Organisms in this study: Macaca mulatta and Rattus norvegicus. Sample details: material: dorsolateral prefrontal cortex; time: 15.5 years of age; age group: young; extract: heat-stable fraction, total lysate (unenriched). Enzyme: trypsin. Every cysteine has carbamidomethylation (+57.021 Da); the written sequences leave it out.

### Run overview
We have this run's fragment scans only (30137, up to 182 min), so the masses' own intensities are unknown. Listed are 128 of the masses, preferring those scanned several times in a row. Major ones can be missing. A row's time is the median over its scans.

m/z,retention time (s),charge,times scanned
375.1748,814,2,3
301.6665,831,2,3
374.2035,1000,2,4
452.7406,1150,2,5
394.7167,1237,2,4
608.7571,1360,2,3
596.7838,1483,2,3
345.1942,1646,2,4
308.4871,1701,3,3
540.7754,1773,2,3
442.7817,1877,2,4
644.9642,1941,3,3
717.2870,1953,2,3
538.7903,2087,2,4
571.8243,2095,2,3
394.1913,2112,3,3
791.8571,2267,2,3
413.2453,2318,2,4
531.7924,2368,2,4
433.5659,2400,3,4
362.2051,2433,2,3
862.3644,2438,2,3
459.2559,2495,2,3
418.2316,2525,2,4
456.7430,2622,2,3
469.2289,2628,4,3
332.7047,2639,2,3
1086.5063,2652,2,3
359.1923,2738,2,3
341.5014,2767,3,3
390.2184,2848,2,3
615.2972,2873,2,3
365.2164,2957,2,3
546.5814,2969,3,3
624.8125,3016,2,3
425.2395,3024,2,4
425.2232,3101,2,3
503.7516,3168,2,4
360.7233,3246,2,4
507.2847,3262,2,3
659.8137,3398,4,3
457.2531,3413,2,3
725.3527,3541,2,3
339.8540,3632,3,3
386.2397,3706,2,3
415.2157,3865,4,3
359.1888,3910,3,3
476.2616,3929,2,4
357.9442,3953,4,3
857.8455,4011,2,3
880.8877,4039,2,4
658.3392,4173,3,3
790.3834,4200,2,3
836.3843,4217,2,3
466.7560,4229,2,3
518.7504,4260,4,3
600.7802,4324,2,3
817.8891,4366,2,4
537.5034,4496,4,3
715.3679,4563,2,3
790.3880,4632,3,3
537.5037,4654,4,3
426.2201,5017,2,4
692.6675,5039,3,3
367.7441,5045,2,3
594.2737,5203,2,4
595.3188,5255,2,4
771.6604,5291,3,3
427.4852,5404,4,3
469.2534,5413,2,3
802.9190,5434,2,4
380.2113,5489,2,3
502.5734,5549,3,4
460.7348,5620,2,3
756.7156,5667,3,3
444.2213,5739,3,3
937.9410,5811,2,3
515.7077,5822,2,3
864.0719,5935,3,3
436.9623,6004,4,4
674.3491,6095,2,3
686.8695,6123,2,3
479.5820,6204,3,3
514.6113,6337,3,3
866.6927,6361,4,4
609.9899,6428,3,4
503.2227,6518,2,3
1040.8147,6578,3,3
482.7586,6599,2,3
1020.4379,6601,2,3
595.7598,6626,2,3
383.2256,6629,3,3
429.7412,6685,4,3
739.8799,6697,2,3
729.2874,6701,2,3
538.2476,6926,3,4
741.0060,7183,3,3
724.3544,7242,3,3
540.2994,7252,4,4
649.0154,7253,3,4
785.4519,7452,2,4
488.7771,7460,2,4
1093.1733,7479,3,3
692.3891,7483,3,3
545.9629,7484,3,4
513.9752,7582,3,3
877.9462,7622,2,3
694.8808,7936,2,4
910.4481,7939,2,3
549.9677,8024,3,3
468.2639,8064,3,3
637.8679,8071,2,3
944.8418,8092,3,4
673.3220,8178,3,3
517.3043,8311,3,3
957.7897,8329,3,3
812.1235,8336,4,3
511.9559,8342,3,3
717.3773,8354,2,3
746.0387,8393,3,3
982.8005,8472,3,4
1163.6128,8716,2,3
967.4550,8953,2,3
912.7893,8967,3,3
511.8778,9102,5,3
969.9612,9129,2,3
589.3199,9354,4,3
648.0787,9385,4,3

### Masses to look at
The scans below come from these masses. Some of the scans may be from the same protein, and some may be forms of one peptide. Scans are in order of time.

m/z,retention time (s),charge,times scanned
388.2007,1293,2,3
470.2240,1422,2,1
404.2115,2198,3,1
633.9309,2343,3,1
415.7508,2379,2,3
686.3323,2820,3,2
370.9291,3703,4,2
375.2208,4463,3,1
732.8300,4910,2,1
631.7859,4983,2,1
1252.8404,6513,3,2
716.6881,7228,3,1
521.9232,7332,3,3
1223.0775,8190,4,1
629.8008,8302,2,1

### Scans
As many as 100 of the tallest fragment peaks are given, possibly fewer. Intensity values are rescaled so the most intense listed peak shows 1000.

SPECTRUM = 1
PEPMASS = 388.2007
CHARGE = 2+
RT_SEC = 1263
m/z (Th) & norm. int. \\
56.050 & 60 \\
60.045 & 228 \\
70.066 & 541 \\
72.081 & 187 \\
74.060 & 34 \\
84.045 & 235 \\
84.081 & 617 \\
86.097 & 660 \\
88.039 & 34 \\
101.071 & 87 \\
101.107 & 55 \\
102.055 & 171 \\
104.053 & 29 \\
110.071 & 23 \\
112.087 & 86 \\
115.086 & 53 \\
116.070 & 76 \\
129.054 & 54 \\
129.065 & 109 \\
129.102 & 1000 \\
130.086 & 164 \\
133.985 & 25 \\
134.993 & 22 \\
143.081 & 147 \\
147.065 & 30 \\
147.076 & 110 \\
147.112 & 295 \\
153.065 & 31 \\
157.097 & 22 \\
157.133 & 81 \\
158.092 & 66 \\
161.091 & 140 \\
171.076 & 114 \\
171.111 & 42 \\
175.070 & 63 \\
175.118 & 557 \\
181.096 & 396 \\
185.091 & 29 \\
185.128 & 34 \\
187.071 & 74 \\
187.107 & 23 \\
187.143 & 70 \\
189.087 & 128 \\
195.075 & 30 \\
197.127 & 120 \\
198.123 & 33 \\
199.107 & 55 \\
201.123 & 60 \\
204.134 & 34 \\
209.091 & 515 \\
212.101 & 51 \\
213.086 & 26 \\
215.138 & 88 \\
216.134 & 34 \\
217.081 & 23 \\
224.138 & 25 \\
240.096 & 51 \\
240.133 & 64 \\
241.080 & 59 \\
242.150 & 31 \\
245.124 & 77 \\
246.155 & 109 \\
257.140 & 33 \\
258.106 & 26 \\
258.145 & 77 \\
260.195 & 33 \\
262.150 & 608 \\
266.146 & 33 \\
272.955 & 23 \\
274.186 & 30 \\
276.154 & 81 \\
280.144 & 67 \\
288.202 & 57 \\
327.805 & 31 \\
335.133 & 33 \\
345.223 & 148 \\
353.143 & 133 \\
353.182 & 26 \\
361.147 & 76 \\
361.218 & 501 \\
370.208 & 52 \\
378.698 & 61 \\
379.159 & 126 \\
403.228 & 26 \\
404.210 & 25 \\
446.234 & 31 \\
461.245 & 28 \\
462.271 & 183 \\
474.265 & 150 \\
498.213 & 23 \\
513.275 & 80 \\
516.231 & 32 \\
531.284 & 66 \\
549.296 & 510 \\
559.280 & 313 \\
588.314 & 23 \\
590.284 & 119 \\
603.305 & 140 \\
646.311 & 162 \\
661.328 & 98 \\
What each peak is:
y1 175.118
y2 262.150
y3 361.218
y5 549.296
y1-17 158.092
y2-17 245.124
y5-18 531.284
y5-18^2 266.146
b2-18 209.091
a1 102.055
a2 199.107
Imm-S 60.045
Imm-P 70.066
Imm-V 72.081
Imm-T 74.060
Imm-E-18 84.045
Imm-R-17 112.087
Call: EPSTVSR
ID confidence: 0.80
Protein: Microtubule-associated protein (EGK_04746, G7N8T0), if the peptide is right

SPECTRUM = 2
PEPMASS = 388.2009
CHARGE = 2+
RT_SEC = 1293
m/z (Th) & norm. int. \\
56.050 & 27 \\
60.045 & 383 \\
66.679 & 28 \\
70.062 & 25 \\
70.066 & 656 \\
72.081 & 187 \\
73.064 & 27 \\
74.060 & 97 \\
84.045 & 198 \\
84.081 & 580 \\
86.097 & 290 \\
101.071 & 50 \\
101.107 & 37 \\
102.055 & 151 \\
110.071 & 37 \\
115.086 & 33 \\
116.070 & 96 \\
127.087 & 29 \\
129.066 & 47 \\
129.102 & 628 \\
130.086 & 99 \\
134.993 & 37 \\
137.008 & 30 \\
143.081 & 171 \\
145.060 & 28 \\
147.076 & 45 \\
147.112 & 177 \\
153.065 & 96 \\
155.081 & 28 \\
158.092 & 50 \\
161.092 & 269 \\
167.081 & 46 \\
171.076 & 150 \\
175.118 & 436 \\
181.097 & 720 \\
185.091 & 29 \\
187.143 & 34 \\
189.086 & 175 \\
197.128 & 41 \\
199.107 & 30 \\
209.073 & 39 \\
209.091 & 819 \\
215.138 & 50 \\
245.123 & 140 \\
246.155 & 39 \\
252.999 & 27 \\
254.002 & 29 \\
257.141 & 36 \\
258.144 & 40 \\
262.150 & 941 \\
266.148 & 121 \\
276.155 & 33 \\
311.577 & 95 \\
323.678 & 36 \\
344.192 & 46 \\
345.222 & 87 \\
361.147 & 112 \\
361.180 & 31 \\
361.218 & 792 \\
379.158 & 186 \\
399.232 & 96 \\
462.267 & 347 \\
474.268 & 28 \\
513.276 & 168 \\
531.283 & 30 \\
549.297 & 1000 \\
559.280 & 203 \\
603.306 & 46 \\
What each peak is:
y1 175.118
y2 262.150
y3 361.218
y4 462.267
y5 549.297
y6^2 323.678
y1-17 158.092
y2-17 245.123
y3-17 344.192
y5-18 531.283
y5-18^2 266.148
b2-18 209.091
a1 102.055
a2 199.107
int ST-28 161.092
int PS-18 167.081
int ST-18 171.076
int PS 185.091
int ST 189.086
Imm-S 60.045
Imm-P 70.066
Imm-V 72.081
Imm-T 74.060
Imm-E-18 84.045
Call: EPSTVSR
ID confidence: 0.90
Protein: Microtubule-associated protein (EGK_04746, G7N8T0)

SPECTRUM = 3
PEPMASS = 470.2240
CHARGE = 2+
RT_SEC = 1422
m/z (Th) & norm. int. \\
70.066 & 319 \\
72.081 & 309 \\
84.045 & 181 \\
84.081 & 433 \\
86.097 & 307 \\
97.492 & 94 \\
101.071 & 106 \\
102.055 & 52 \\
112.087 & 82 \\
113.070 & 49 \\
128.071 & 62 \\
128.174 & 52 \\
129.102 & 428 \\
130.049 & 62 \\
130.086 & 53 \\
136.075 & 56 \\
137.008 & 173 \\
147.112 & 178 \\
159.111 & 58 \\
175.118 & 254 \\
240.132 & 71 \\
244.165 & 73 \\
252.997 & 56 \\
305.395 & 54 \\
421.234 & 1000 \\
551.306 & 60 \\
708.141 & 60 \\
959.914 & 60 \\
What each peak is: no assignments
Call: no peptide assigned

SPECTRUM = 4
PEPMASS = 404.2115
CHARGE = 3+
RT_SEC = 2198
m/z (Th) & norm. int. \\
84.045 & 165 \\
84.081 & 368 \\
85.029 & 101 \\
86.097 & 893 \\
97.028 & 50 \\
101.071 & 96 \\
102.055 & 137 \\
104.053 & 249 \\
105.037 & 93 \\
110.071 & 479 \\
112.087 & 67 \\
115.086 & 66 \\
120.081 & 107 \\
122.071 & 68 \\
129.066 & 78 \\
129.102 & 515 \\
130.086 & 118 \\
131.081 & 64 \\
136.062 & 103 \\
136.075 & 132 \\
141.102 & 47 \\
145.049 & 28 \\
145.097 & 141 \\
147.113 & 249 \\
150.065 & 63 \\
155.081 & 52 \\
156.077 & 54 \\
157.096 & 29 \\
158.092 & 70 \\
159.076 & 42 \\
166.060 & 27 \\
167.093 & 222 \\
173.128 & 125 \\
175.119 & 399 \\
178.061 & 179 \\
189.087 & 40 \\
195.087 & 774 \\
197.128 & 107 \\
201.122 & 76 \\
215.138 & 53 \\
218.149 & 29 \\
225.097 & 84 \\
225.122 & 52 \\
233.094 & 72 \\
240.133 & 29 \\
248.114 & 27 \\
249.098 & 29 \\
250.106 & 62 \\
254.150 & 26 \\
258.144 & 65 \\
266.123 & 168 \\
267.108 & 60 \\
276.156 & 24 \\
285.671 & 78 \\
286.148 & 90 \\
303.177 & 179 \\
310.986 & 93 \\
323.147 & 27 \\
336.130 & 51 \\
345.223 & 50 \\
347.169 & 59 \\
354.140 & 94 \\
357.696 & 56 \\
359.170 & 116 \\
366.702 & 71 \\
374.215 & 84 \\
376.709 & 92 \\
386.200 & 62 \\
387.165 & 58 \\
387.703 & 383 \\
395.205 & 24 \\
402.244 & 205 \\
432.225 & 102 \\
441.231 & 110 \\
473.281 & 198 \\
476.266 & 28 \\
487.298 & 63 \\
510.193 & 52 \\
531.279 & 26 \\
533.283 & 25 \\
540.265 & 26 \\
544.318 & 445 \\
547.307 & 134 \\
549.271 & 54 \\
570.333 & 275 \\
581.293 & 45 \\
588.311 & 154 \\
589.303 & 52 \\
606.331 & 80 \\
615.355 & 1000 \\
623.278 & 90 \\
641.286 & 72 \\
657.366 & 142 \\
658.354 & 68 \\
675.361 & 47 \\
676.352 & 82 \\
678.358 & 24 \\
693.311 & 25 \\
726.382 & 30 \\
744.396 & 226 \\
What each peak is:
y1 175.119
y2 303.177
y3 402.244
y4 473.281
y5 570.333
y5^2 285.671
y6 657.366
y7 744.396
y8^2 441.231
y10^2 549.271
b2 201.122
b6 641.286
y1-17 158.092
y2-17 286.148
y7-18 726.382
y8-18^2 432.225
y10-18^2 540.265
b6-18 623.278
a2 173.128
int SEH-18 336.130
int SEH 354.140
Imm-E-18 84.045
Imm-L/I 86.097
Imm-Q 101.071
Imm-E 102.055
Imm-H 110.071
Imm-R-17 112.087
Call: LSEHSSPAVQR
ID confidence: 0.99
Protein: a variant or close relative of Protein phosphatase 1 regulatory subunit 1B (PPP1R1B, F7CTZ0)

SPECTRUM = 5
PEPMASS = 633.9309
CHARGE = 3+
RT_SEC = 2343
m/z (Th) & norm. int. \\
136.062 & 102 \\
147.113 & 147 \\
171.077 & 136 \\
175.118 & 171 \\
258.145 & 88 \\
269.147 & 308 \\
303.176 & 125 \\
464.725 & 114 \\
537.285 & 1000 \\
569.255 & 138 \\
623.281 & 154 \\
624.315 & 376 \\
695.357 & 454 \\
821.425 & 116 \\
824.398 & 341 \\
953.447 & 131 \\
What each peak is:
y1 175.118
y2 303.176
y4 537.285
y4^2 269.147
y5 624.315
y6 695.357
y7 824.398
y8 953.447
b6-98 623.281
Call: LSEHSS(+79.97)PEEEASPHQR
ID confidence: 0.65
Not ruled out: LSEHS(+79.97)SPEEEASPHQR (0.20); LS(+79.97)EHSSPEEEASPHQR (0.10)
Too few site-determining ions to place the modification firmly.
Protein: Protein phosphatase 1 regulatory subunit 1B (PPP1R1B, F7CTZ0)

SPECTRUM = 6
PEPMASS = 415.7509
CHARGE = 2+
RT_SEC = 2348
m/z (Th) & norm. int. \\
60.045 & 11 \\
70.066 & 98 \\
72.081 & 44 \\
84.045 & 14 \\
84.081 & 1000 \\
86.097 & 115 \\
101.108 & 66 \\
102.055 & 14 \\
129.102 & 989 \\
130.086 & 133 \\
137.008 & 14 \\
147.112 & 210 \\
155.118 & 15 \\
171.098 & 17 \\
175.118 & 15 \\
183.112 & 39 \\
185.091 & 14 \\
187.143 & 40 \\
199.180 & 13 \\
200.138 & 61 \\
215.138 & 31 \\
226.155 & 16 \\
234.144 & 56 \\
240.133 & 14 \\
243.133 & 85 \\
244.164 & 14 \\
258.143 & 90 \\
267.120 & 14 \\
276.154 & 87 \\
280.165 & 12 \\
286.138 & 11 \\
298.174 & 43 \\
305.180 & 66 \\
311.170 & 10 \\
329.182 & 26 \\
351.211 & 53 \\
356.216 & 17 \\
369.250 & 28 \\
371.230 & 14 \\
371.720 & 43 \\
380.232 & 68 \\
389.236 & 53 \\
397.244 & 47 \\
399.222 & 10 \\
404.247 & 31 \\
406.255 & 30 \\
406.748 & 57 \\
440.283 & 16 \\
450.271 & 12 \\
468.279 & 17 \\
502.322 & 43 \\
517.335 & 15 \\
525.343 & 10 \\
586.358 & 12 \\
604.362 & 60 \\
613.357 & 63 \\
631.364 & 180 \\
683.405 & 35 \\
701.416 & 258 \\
What each peak is:
y1 147.112
y2 276.154
y3 389.236
y4 502.322
y5 631.364
y6^2 380.232
b2 200.138
b3 329.182
y1-18 129.102
y1-17 130.086
y2-18 258.143
y3-18 371.230
y5-18 613.357
y6-17^2 371.720
b2-17 183.112
b3-18 311.170
precursor-18^2 406.748
int ELI 356.216
Imm-E-18 84.045
Imm-K-17 84.081
Imm-L/I 86.097
Imm-K 101.108
Imm-E 102.055
Call: AKELIEK
ID confidence: 0.90

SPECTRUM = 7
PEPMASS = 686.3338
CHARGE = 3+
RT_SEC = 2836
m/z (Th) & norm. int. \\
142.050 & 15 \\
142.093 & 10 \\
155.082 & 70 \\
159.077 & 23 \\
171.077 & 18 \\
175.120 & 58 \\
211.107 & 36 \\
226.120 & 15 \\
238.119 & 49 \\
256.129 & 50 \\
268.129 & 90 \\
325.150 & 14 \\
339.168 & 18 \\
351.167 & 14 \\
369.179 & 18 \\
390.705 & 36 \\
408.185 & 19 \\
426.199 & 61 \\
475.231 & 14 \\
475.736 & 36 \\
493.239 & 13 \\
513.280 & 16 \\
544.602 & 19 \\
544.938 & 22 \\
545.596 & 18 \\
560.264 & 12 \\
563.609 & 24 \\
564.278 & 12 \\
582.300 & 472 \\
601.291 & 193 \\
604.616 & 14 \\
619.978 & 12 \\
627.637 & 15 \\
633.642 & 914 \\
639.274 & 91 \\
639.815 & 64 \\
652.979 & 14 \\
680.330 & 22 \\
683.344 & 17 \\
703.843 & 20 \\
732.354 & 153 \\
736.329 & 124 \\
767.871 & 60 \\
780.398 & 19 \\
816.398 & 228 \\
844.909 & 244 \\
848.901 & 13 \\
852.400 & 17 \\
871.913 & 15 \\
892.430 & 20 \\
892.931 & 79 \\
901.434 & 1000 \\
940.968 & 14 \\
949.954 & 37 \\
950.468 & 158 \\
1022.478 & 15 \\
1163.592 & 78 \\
What each peak is: no assignments
Call: none found

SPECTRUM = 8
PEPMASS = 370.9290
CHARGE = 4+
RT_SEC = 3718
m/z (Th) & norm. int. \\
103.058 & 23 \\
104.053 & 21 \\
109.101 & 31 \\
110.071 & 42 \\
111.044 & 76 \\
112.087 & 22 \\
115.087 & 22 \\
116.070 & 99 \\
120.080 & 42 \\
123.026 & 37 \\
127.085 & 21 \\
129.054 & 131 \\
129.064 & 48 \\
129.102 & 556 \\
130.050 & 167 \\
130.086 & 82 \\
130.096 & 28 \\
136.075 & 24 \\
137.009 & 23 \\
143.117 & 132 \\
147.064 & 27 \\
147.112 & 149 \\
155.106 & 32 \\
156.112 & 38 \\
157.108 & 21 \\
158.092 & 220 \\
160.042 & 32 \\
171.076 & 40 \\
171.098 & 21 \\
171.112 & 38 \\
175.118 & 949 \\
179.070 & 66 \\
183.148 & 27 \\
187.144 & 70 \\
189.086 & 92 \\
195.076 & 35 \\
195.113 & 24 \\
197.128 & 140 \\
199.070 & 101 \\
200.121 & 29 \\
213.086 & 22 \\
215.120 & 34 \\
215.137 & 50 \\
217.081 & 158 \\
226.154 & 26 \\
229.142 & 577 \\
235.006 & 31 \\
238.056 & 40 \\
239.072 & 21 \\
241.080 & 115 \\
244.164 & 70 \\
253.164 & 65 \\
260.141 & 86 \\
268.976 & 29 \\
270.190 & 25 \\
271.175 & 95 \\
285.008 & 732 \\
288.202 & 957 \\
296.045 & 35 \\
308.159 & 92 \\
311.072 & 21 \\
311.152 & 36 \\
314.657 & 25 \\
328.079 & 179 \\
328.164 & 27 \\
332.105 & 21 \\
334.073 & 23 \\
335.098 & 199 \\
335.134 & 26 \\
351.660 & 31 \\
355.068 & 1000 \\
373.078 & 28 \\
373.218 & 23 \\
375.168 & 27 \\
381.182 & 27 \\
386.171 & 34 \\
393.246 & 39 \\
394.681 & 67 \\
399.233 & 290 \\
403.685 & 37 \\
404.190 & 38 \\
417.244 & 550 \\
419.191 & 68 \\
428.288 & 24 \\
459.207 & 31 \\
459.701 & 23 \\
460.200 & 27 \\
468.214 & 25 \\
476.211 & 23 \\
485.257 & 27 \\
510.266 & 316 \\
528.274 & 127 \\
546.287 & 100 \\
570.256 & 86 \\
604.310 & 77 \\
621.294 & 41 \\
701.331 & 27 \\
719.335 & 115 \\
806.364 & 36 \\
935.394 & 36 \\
What each peak is:
y1 175.118
y2 288.202
y3 417.244
y4 546.287
b2 260.141
b3^3 130.086
b5 604.310
b6 719.335
b7 806.364
b7^2 403.685
b8^2 468.214
y1-18 157.108
y1-17 158.092
y2-18 270.190
y2-17 271.175
y3-18 399.233
y3-18^2 200.121
y4-18 528.274
b4-18 485.257
b6-18 701.331
b6-17^2 351.660
b7-18^2 394.681
b8-18^2 459.207
b8-17^2 459.701
int DTD 332.105
int MKD 375.168
int KDTD 460.200
Imm-M 104.053
Imm-R-17 112.087
b7^2 iso1 404.190
Call: KMKDTDSEEEIR
ID confidence: 0.99
Protein: Calmodulin-1 (Calm1, P0DP29, Rattus norvegicus) (or a close relative)

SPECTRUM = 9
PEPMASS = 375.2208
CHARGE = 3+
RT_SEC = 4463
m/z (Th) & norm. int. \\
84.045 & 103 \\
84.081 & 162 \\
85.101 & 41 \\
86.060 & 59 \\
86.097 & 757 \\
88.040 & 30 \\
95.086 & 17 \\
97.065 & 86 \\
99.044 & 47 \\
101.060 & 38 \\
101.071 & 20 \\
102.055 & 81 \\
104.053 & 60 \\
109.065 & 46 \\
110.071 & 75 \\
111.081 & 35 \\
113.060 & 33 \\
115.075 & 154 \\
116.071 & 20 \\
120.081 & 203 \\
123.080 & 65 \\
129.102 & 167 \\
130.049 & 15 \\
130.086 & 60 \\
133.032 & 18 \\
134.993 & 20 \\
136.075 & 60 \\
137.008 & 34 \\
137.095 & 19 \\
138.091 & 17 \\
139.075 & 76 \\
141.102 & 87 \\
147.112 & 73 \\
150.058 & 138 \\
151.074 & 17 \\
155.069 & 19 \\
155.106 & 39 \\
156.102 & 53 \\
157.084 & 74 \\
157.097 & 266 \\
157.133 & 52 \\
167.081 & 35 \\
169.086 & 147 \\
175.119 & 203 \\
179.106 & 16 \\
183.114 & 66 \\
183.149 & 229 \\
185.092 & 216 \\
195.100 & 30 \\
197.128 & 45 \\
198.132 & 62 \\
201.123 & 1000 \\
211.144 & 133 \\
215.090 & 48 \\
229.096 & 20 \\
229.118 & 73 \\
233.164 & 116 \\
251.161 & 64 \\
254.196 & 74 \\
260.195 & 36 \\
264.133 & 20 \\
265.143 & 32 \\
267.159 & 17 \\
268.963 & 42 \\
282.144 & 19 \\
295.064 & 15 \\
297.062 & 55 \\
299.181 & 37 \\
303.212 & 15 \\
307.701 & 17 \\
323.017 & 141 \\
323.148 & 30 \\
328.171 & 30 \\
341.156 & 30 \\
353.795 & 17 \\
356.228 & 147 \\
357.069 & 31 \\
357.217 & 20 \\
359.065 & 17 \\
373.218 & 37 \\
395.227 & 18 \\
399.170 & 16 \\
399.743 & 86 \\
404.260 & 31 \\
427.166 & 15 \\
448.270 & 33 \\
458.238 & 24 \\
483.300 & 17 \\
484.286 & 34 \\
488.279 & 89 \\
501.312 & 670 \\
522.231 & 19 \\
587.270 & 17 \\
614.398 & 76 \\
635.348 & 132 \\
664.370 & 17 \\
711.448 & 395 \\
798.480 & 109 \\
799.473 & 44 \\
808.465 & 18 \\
What each peak is:
y1 175.119
y2 303.212
y3 404.260
y4 501.312
y4^2 251.161
y5 614.398
y5^2 307.701
y6 711.448
y6^2 356.228
y7 798.480
y7^2 399.743
y8^2 448.270
y8^3 299.181
b2 229.118
y4-18 483.300
y4-17 484.286
a1 88.040
a2 201.123
int PS-28 157.097
int PS-18 167.081
int LP-28 183.149
int PS 185.092
int LP 211.144
int PSP-18 264.133
int PSP 282.144
int LPSP 395.227
Imm-K-17 84.081
Imm-L/I 86.097
Call: DLPSPLPTKR
ID confidence: 0.99
Protein: Cold shock domain containing C2 (CSDC2, G7N3Z2)

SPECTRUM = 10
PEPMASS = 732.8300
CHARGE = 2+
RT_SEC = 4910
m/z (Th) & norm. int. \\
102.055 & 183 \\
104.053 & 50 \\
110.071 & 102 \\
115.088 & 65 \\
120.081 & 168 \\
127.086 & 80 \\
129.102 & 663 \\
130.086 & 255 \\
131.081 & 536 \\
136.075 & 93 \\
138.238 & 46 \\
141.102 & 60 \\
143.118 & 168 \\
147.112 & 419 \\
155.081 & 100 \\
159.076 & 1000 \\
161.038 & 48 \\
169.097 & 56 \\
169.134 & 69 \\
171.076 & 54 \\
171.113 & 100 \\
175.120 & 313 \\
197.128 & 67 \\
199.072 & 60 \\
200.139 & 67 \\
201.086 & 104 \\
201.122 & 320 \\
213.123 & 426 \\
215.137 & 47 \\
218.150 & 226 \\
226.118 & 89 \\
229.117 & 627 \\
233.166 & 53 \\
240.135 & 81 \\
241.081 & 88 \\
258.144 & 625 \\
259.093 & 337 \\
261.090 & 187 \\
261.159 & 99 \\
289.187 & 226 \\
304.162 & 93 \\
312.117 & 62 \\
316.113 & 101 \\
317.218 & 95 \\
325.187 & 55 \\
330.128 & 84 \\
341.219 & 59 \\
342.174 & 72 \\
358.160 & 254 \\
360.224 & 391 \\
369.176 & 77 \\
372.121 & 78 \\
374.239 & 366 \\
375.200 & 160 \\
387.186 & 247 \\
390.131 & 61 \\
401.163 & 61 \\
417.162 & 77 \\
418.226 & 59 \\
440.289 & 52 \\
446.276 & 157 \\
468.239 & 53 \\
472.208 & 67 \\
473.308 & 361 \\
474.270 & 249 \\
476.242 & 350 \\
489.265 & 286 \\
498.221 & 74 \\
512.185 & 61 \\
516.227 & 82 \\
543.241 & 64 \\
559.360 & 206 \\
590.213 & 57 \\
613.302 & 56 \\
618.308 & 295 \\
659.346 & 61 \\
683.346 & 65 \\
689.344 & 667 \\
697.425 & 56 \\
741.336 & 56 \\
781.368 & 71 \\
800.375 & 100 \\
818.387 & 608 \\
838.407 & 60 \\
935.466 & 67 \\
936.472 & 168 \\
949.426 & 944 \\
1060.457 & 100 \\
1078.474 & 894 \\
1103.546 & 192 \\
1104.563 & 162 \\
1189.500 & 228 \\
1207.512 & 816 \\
What each peak is:
y1 147.112
y2 218.150
y3 289.187
y4 360.224
y5 489.265
y6 618.308
y7 689.344
y8 818.387
y9 949.426
y10 1078.474
y11 1207.512
b2 159.076
b3 258.144
b4 387.186
b5 516.227
y1-18 129.102
y1-17 130.086
y2-18 200.139
y2-17 201.122
y8-18 800.375
y10-18 1060.457
y11-18 1189.500
b3-18 240.135
b4-18 369.176
b5-18 498.221
a2 131.081
int AV-28 143.118
int AV 171.113
int EA 201.086
int VE 229.117
int EE-18 241.081
int EE 259.093
int EM 261.090
int EAE-18 312.117
int EAE 330.128
int VEE 358.160
int EEM-18 372.121
int EEM 390.131
int AEEA 401.163
Imm-E 102.055
Imm-M 104.053
Call: SAVEEMEAEEAAAK
ID confidence: 0.99
Protein: Dickkopf-related protein 3 (DKK3, F6WNA0)

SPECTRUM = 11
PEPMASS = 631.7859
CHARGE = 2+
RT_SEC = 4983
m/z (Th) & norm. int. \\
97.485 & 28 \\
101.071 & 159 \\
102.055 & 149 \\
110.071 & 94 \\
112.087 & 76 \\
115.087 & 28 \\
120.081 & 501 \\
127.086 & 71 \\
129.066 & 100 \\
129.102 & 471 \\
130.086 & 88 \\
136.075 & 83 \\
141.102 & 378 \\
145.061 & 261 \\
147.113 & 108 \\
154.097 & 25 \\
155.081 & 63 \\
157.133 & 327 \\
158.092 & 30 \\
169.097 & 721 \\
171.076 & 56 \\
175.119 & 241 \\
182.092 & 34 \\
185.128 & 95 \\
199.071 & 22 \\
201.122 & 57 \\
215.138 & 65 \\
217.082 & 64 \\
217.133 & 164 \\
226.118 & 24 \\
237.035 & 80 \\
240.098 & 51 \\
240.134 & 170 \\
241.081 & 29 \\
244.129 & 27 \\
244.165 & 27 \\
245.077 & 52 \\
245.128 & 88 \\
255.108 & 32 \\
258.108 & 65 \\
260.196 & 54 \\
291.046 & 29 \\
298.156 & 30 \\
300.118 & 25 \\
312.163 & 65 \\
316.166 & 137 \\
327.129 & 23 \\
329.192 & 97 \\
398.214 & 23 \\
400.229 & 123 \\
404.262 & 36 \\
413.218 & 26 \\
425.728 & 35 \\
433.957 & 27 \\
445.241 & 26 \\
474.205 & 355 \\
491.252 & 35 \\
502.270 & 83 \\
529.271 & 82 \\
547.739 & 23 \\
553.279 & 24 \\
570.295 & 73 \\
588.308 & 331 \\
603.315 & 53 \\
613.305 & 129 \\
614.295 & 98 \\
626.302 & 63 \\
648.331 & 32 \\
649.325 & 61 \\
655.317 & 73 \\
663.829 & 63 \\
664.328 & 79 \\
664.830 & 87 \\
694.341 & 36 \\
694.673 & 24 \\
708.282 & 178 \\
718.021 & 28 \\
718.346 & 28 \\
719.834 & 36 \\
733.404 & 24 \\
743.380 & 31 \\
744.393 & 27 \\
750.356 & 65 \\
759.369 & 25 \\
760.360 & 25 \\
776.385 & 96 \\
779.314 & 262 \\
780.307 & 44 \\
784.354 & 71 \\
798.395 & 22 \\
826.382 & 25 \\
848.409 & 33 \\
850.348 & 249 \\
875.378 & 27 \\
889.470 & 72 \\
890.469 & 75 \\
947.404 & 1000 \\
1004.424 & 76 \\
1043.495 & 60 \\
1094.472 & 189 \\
What each peak is: no assignments
Call: none found
Part of the spectrum fits: ALEEKDQTQEQESLLQEDKTR (4+, m/z 630.31): y1 175.119, b2 185.128, y3 404.262, y5 648.331, y6 776.385, y7 889.470, b9 1043.495

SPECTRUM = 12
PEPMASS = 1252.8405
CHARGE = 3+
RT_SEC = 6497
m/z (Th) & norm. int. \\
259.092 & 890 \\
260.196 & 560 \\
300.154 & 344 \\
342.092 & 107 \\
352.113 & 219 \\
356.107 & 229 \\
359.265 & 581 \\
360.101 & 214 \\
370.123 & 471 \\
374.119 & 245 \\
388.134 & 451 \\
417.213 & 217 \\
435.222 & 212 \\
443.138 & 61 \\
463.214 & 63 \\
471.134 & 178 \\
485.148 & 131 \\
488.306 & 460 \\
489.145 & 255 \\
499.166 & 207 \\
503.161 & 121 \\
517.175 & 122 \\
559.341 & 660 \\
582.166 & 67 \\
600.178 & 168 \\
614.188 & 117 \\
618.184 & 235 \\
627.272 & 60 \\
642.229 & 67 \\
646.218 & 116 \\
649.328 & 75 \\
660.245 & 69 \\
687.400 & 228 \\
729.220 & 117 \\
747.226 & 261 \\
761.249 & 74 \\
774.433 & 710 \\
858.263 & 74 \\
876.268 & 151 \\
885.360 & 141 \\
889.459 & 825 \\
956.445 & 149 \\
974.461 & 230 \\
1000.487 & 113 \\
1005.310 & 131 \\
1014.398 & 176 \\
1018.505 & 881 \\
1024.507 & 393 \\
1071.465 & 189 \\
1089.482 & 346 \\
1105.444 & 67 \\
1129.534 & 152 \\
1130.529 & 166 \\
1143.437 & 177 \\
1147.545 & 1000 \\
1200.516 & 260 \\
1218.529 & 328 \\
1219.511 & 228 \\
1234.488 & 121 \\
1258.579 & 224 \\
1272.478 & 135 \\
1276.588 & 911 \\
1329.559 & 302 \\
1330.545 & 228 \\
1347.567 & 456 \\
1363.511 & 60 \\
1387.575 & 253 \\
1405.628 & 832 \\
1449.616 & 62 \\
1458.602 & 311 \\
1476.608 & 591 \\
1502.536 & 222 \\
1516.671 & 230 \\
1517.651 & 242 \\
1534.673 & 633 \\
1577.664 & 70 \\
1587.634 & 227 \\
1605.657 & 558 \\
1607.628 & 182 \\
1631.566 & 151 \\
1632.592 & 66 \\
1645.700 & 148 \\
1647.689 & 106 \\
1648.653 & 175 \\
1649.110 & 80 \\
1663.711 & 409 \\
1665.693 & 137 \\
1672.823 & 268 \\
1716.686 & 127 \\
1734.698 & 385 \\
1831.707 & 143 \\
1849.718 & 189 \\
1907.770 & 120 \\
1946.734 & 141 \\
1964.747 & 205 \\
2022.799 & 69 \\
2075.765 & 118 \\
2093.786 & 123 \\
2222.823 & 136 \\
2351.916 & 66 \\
What each peak is:
y2 260.196
y3 359.265
y4 488.306
y5 559.341
y6 687.400
y7 774.433
y8 889.459
y9 1018.505
y10 1147.545
y11 1276.588
y12 1405.628
y13 1534.673
y14 1663.711
y16 1907.770
y17 2022.799
b3 300.154
b4 463.214
b8 974.461
b9 1089.482
b10 1218.529
b11 1347.567
b12 1476.608
b13 1605.657
b14 1734.698
b15 1849.718
b16 1964.747
b17 2093.786
b18 2222.823
y9-18 1000.487
y10-18 1129.534
y10-17 1130.529
y11-18 1258.579
y13-18 1516.671
y13-17 1517.651
y14-18 1645.700
b8-18 956.445
b9-18 1071.465
b10-18 1200.516
b11-18 1329.559
b11-17 1330.545
b12-18 1458.602
b13-18 1587.634
b14-18 1716.686
b15-18 1831.707
b16-18 1946.734
b17-18 2075.765
a4 435.222
a13 1577.664
int EE 259.092
int EDD-18 342.092
int EED-18 356.107
int EDD 360.101
int EEE-18 370.123
int EED 374.119
int EEE 388.134
int EEDD 489.145
int EEDE 503.161
int EEEE 517.175
int PREED 627.272
Call: ELGYPREEDEEEEEDDEEEEEEEDSQAEVLK
ID confidence: 0.99
Protein: Protein phosphatase 1 regulatory subunit 1B (PPP1R1B, F7CTZ0)

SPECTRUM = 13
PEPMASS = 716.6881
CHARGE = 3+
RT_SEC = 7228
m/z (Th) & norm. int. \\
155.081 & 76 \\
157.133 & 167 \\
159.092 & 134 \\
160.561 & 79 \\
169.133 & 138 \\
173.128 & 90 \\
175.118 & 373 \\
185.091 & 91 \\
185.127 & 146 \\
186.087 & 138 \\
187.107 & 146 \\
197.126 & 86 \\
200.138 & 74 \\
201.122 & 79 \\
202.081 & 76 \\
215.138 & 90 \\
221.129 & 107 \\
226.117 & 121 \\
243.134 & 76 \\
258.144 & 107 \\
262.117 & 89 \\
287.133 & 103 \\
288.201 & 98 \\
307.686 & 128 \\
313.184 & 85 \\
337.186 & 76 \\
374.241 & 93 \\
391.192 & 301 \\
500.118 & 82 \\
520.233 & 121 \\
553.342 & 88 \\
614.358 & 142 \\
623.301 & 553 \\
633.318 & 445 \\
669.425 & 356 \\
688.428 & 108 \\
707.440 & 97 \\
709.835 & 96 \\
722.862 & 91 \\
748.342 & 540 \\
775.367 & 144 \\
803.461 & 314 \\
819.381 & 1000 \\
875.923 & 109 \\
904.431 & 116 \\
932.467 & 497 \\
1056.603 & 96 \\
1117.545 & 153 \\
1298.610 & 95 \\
What each peak is:
y1 175.118
y3 391.192
y4 520.233
y5 633.318
y6 748.342
y7 819.381
y8 932.467
y10 1117.545
b2 185.127
b3 313.184
y2-17 287.133
a2 157.133
int SL-28 173.128
int GQ 186.087
int LT-18 197.126
int SL 201.122
int SN 202.081
int LT 215.138
int LE 243.134
Call: ALQESNSSLTGQLADLESER
ID confidence: 0.99
Protein: Coiled-coil domain containing 136 (EGK_14114, G7MMB4)

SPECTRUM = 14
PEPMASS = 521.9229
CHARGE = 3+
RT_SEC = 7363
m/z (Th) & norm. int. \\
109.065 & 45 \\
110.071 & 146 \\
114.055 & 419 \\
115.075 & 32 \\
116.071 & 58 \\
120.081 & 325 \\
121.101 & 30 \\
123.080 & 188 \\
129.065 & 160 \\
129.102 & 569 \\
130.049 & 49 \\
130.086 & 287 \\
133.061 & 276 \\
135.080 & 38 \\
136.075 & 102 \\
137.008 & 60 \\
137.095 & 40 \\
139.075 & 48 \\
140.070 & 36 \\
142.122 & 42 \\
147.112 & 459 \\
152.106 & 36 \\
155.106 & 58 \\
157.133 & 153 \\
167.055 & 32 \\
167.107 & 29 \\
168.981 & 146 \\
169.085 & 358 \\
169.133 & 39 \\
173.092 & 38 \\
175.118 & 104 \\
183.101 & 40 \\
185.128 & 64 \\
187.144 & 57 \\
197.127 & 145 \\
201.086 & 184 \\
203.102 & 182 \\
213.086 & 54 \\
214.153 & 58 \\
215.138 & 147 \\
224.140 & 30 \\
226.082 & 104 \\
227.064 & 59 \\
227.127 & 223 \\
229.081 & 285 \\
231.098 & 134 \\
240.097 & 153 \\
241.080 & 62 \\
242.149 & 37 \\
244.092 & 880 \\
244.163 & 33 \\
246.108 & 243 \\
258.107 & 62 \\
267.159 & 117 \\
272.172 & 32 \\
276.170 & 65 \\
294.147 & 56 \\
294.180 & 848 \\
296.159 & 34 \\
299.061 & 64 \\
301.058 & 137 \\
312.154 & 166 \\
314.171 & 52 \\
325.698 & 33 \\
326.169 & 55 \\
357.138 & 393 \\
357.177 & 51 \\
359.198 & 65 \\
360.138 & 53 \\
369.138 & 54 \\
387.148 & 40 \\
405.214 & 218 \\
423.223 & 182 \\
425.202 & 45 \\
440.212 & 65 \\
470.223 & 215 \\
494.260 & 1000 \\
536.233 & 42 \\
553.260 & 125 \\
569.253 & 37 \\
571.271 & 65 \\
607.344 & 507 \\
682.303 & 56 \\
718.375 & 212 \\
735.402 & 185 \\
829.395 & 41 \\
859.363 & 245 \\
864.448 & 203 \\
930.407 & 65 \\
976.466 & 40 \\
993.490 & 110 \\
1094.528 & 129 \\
What each peak is:
y1 147.112
y2 294.180
y3 423.223
y4 494.260
y5 607.344
y6 735.402
y7 864.448
y8 993.490
y9 1094.528
b1 114.055
b2 229.081
b3 357.138
b4 470.223
b5 571.271
y1-18 129.102
y1-17 130.086
y2-18 276.170
y3-18 405.214
y6-17 718.375
y6-18^2 359.198
y8-17 976.466
b5-18 553.260
b6-18 682.303
a2 201.086
int IA-28 157.133
int IA 185.128
int LT-28 187.144
int LT-18 197.127
int TE-28 203.102
int TE-18 213.086
int QL-28 214.153
int LT 215.138
int TE 231.098
int EQ-18 240.097
int QL 242.149
int DQ 244.092
int EQ 258.107
int IAE-18 296.159
int IAE 314.171
int DQL 357.177
int TEE 360.138
int EEQ-18 369.138
int EEQ 387.148
Imm-F 120.081
Call: (+42.01)-ADQLTEEQIAEFK
ID confidence: 0.99
Protein: Calmodulin-1 (Calm1, P0DP29, Rattus norvegicus)

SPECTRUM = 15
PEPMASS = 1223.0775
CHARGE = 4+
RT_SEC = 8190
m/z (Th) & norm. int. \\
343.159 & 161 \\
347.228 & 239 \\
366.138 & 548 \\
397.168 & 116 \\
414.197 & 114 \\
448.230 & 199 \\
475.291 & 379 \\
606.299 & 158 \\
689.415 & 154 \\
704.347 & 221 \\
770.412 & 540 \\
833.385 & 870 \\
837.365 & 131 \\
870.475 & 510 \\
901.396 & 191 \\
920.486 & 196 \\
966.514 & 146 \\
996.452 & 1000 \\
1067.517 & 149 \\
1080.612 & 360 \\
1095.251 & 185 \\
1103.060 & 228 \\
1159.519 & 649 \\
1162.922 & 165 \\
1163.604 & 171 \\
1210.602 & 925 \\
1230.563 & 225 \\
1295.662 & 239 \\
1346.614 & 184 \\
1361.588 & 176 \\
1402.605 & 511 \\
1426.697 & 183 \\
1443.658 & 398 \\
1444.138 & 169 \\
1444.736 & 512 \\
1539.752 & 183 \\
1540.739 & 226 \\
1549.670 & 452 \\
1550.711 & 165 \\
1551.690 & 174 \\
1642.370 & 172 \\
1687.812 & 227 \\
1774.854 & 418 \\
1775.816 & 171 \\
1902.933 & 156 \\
What each peak is: no assignments
Call: unknown
Part of the spectrum fits: DNLAQQSFNMEQANYTIQSLK (2+, m/z 1222.08): b3 343.159, y3 347.228, b4 414.197, y4 475.291, y6 689.415, y13 1539.752

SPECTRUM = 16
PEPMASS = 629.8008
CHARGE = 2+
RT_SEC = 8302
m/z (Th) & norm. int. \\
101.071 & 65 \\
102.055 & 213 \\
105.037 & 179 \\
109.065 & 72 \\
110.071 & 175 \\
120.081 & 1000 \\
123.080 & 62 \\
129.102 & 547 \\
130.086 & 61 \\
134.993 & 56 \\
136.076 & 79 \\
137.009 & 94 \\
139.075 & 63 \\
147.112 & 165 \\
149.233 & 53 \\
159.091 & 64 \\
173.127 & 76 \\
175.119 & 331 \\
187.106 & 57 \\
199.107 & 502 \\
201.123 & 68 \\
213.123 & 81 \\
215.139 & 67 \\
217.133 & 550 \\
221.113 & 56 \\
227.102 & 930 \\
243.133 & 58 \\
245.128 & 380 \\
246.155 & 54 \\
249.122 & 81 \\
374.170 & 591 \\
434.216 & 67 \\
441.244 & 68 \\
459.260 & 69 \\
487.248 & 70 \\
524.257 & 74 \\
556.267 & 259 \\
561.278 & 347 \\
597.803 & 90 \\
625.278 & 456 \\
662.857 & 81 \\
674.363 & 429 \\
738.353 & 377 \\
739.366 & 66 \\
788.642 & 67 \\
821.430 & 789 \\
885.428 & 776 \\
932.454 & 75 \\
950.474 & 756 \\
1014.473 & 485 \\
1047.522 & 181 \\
What each peak is:
y1 175.119
y2 246.155
y5 625.278
y7 885.428
y8 1014.473
y9^2 556.267
b2 245.128
b3 374.170
y5-64 561.278
y6-64 674.363
y7-64 821.430
y7-18^2 434.216
y8-64 950.474
y9-64 1047.522
a2 217.133
precursor-64^2 597.803
int PE-28 199.107
int LT 215.139
int PE 227.102
Imm-E 102.055
Imm-F 120.081
Call: FPEFLTMM(+15.99)AR
ID confidence: 0.50
Not ruled out: FPEFLTM(+15.99)MAR (0.45)
Too few site-determining ions to place the modification firmly.
Protein: Calmodulin-1 (Calm1, P0DP29, Rattus norvegicus)

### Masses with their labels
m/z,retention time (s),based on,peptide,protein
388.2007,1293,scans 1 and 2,EPSTVSR,Microtubule-associated protein (G7N8T0)
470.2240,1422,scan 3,unlabelled,-
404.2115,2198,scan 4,LSEHSSPAVQR,a variant or close relative of PPP1R1B
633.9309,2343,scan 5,LSEHSS(+79.97)PEEEASPHQR (site uncertain),PPP1R1B
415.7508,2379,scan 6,AKELIEK,-
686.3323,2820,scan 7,unlabelled,-
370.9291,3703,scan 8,KMKDTDSEEEIR,Calm1 (or a close relative)
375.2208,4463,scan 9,DLPSPLPTKR,CSDC2
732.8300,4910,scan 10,SAVEEMEAEEAAAK,DKK3
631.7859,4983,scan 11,unlabelled,-
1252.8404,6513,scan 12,ELGYPREEDEEEEEDDEEEEEEEDSQAEVLK,PPP1R1B
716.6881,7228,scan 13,ALQESNSSLTGQLADLESER,Coiled-coil domain containing 136 (G7MMB4)
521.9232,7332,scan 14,(+42.01)-ADQLTEEQIAEFK,Calm1
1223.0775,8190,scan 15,unlabelled,-
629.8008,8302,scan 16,FPEFLTMM(+15.99)AR (site uncertain),Calm1

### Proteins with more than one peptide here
- Scans 4, 5 and 12: 3 peptides of Protein phosphatase 1 regulatory subunit 1B (PPP1R1B, F7CTZ0) or of its close relatives.
- Scans 8, 14 and 16: 3 peptides of Calmodulin-1 (Calm1, P0DP29, Rattus norvegicus). These scans cover residues 2-14 and 66-87 of its 149 residues. 1 of the peptides could also come from a close relative.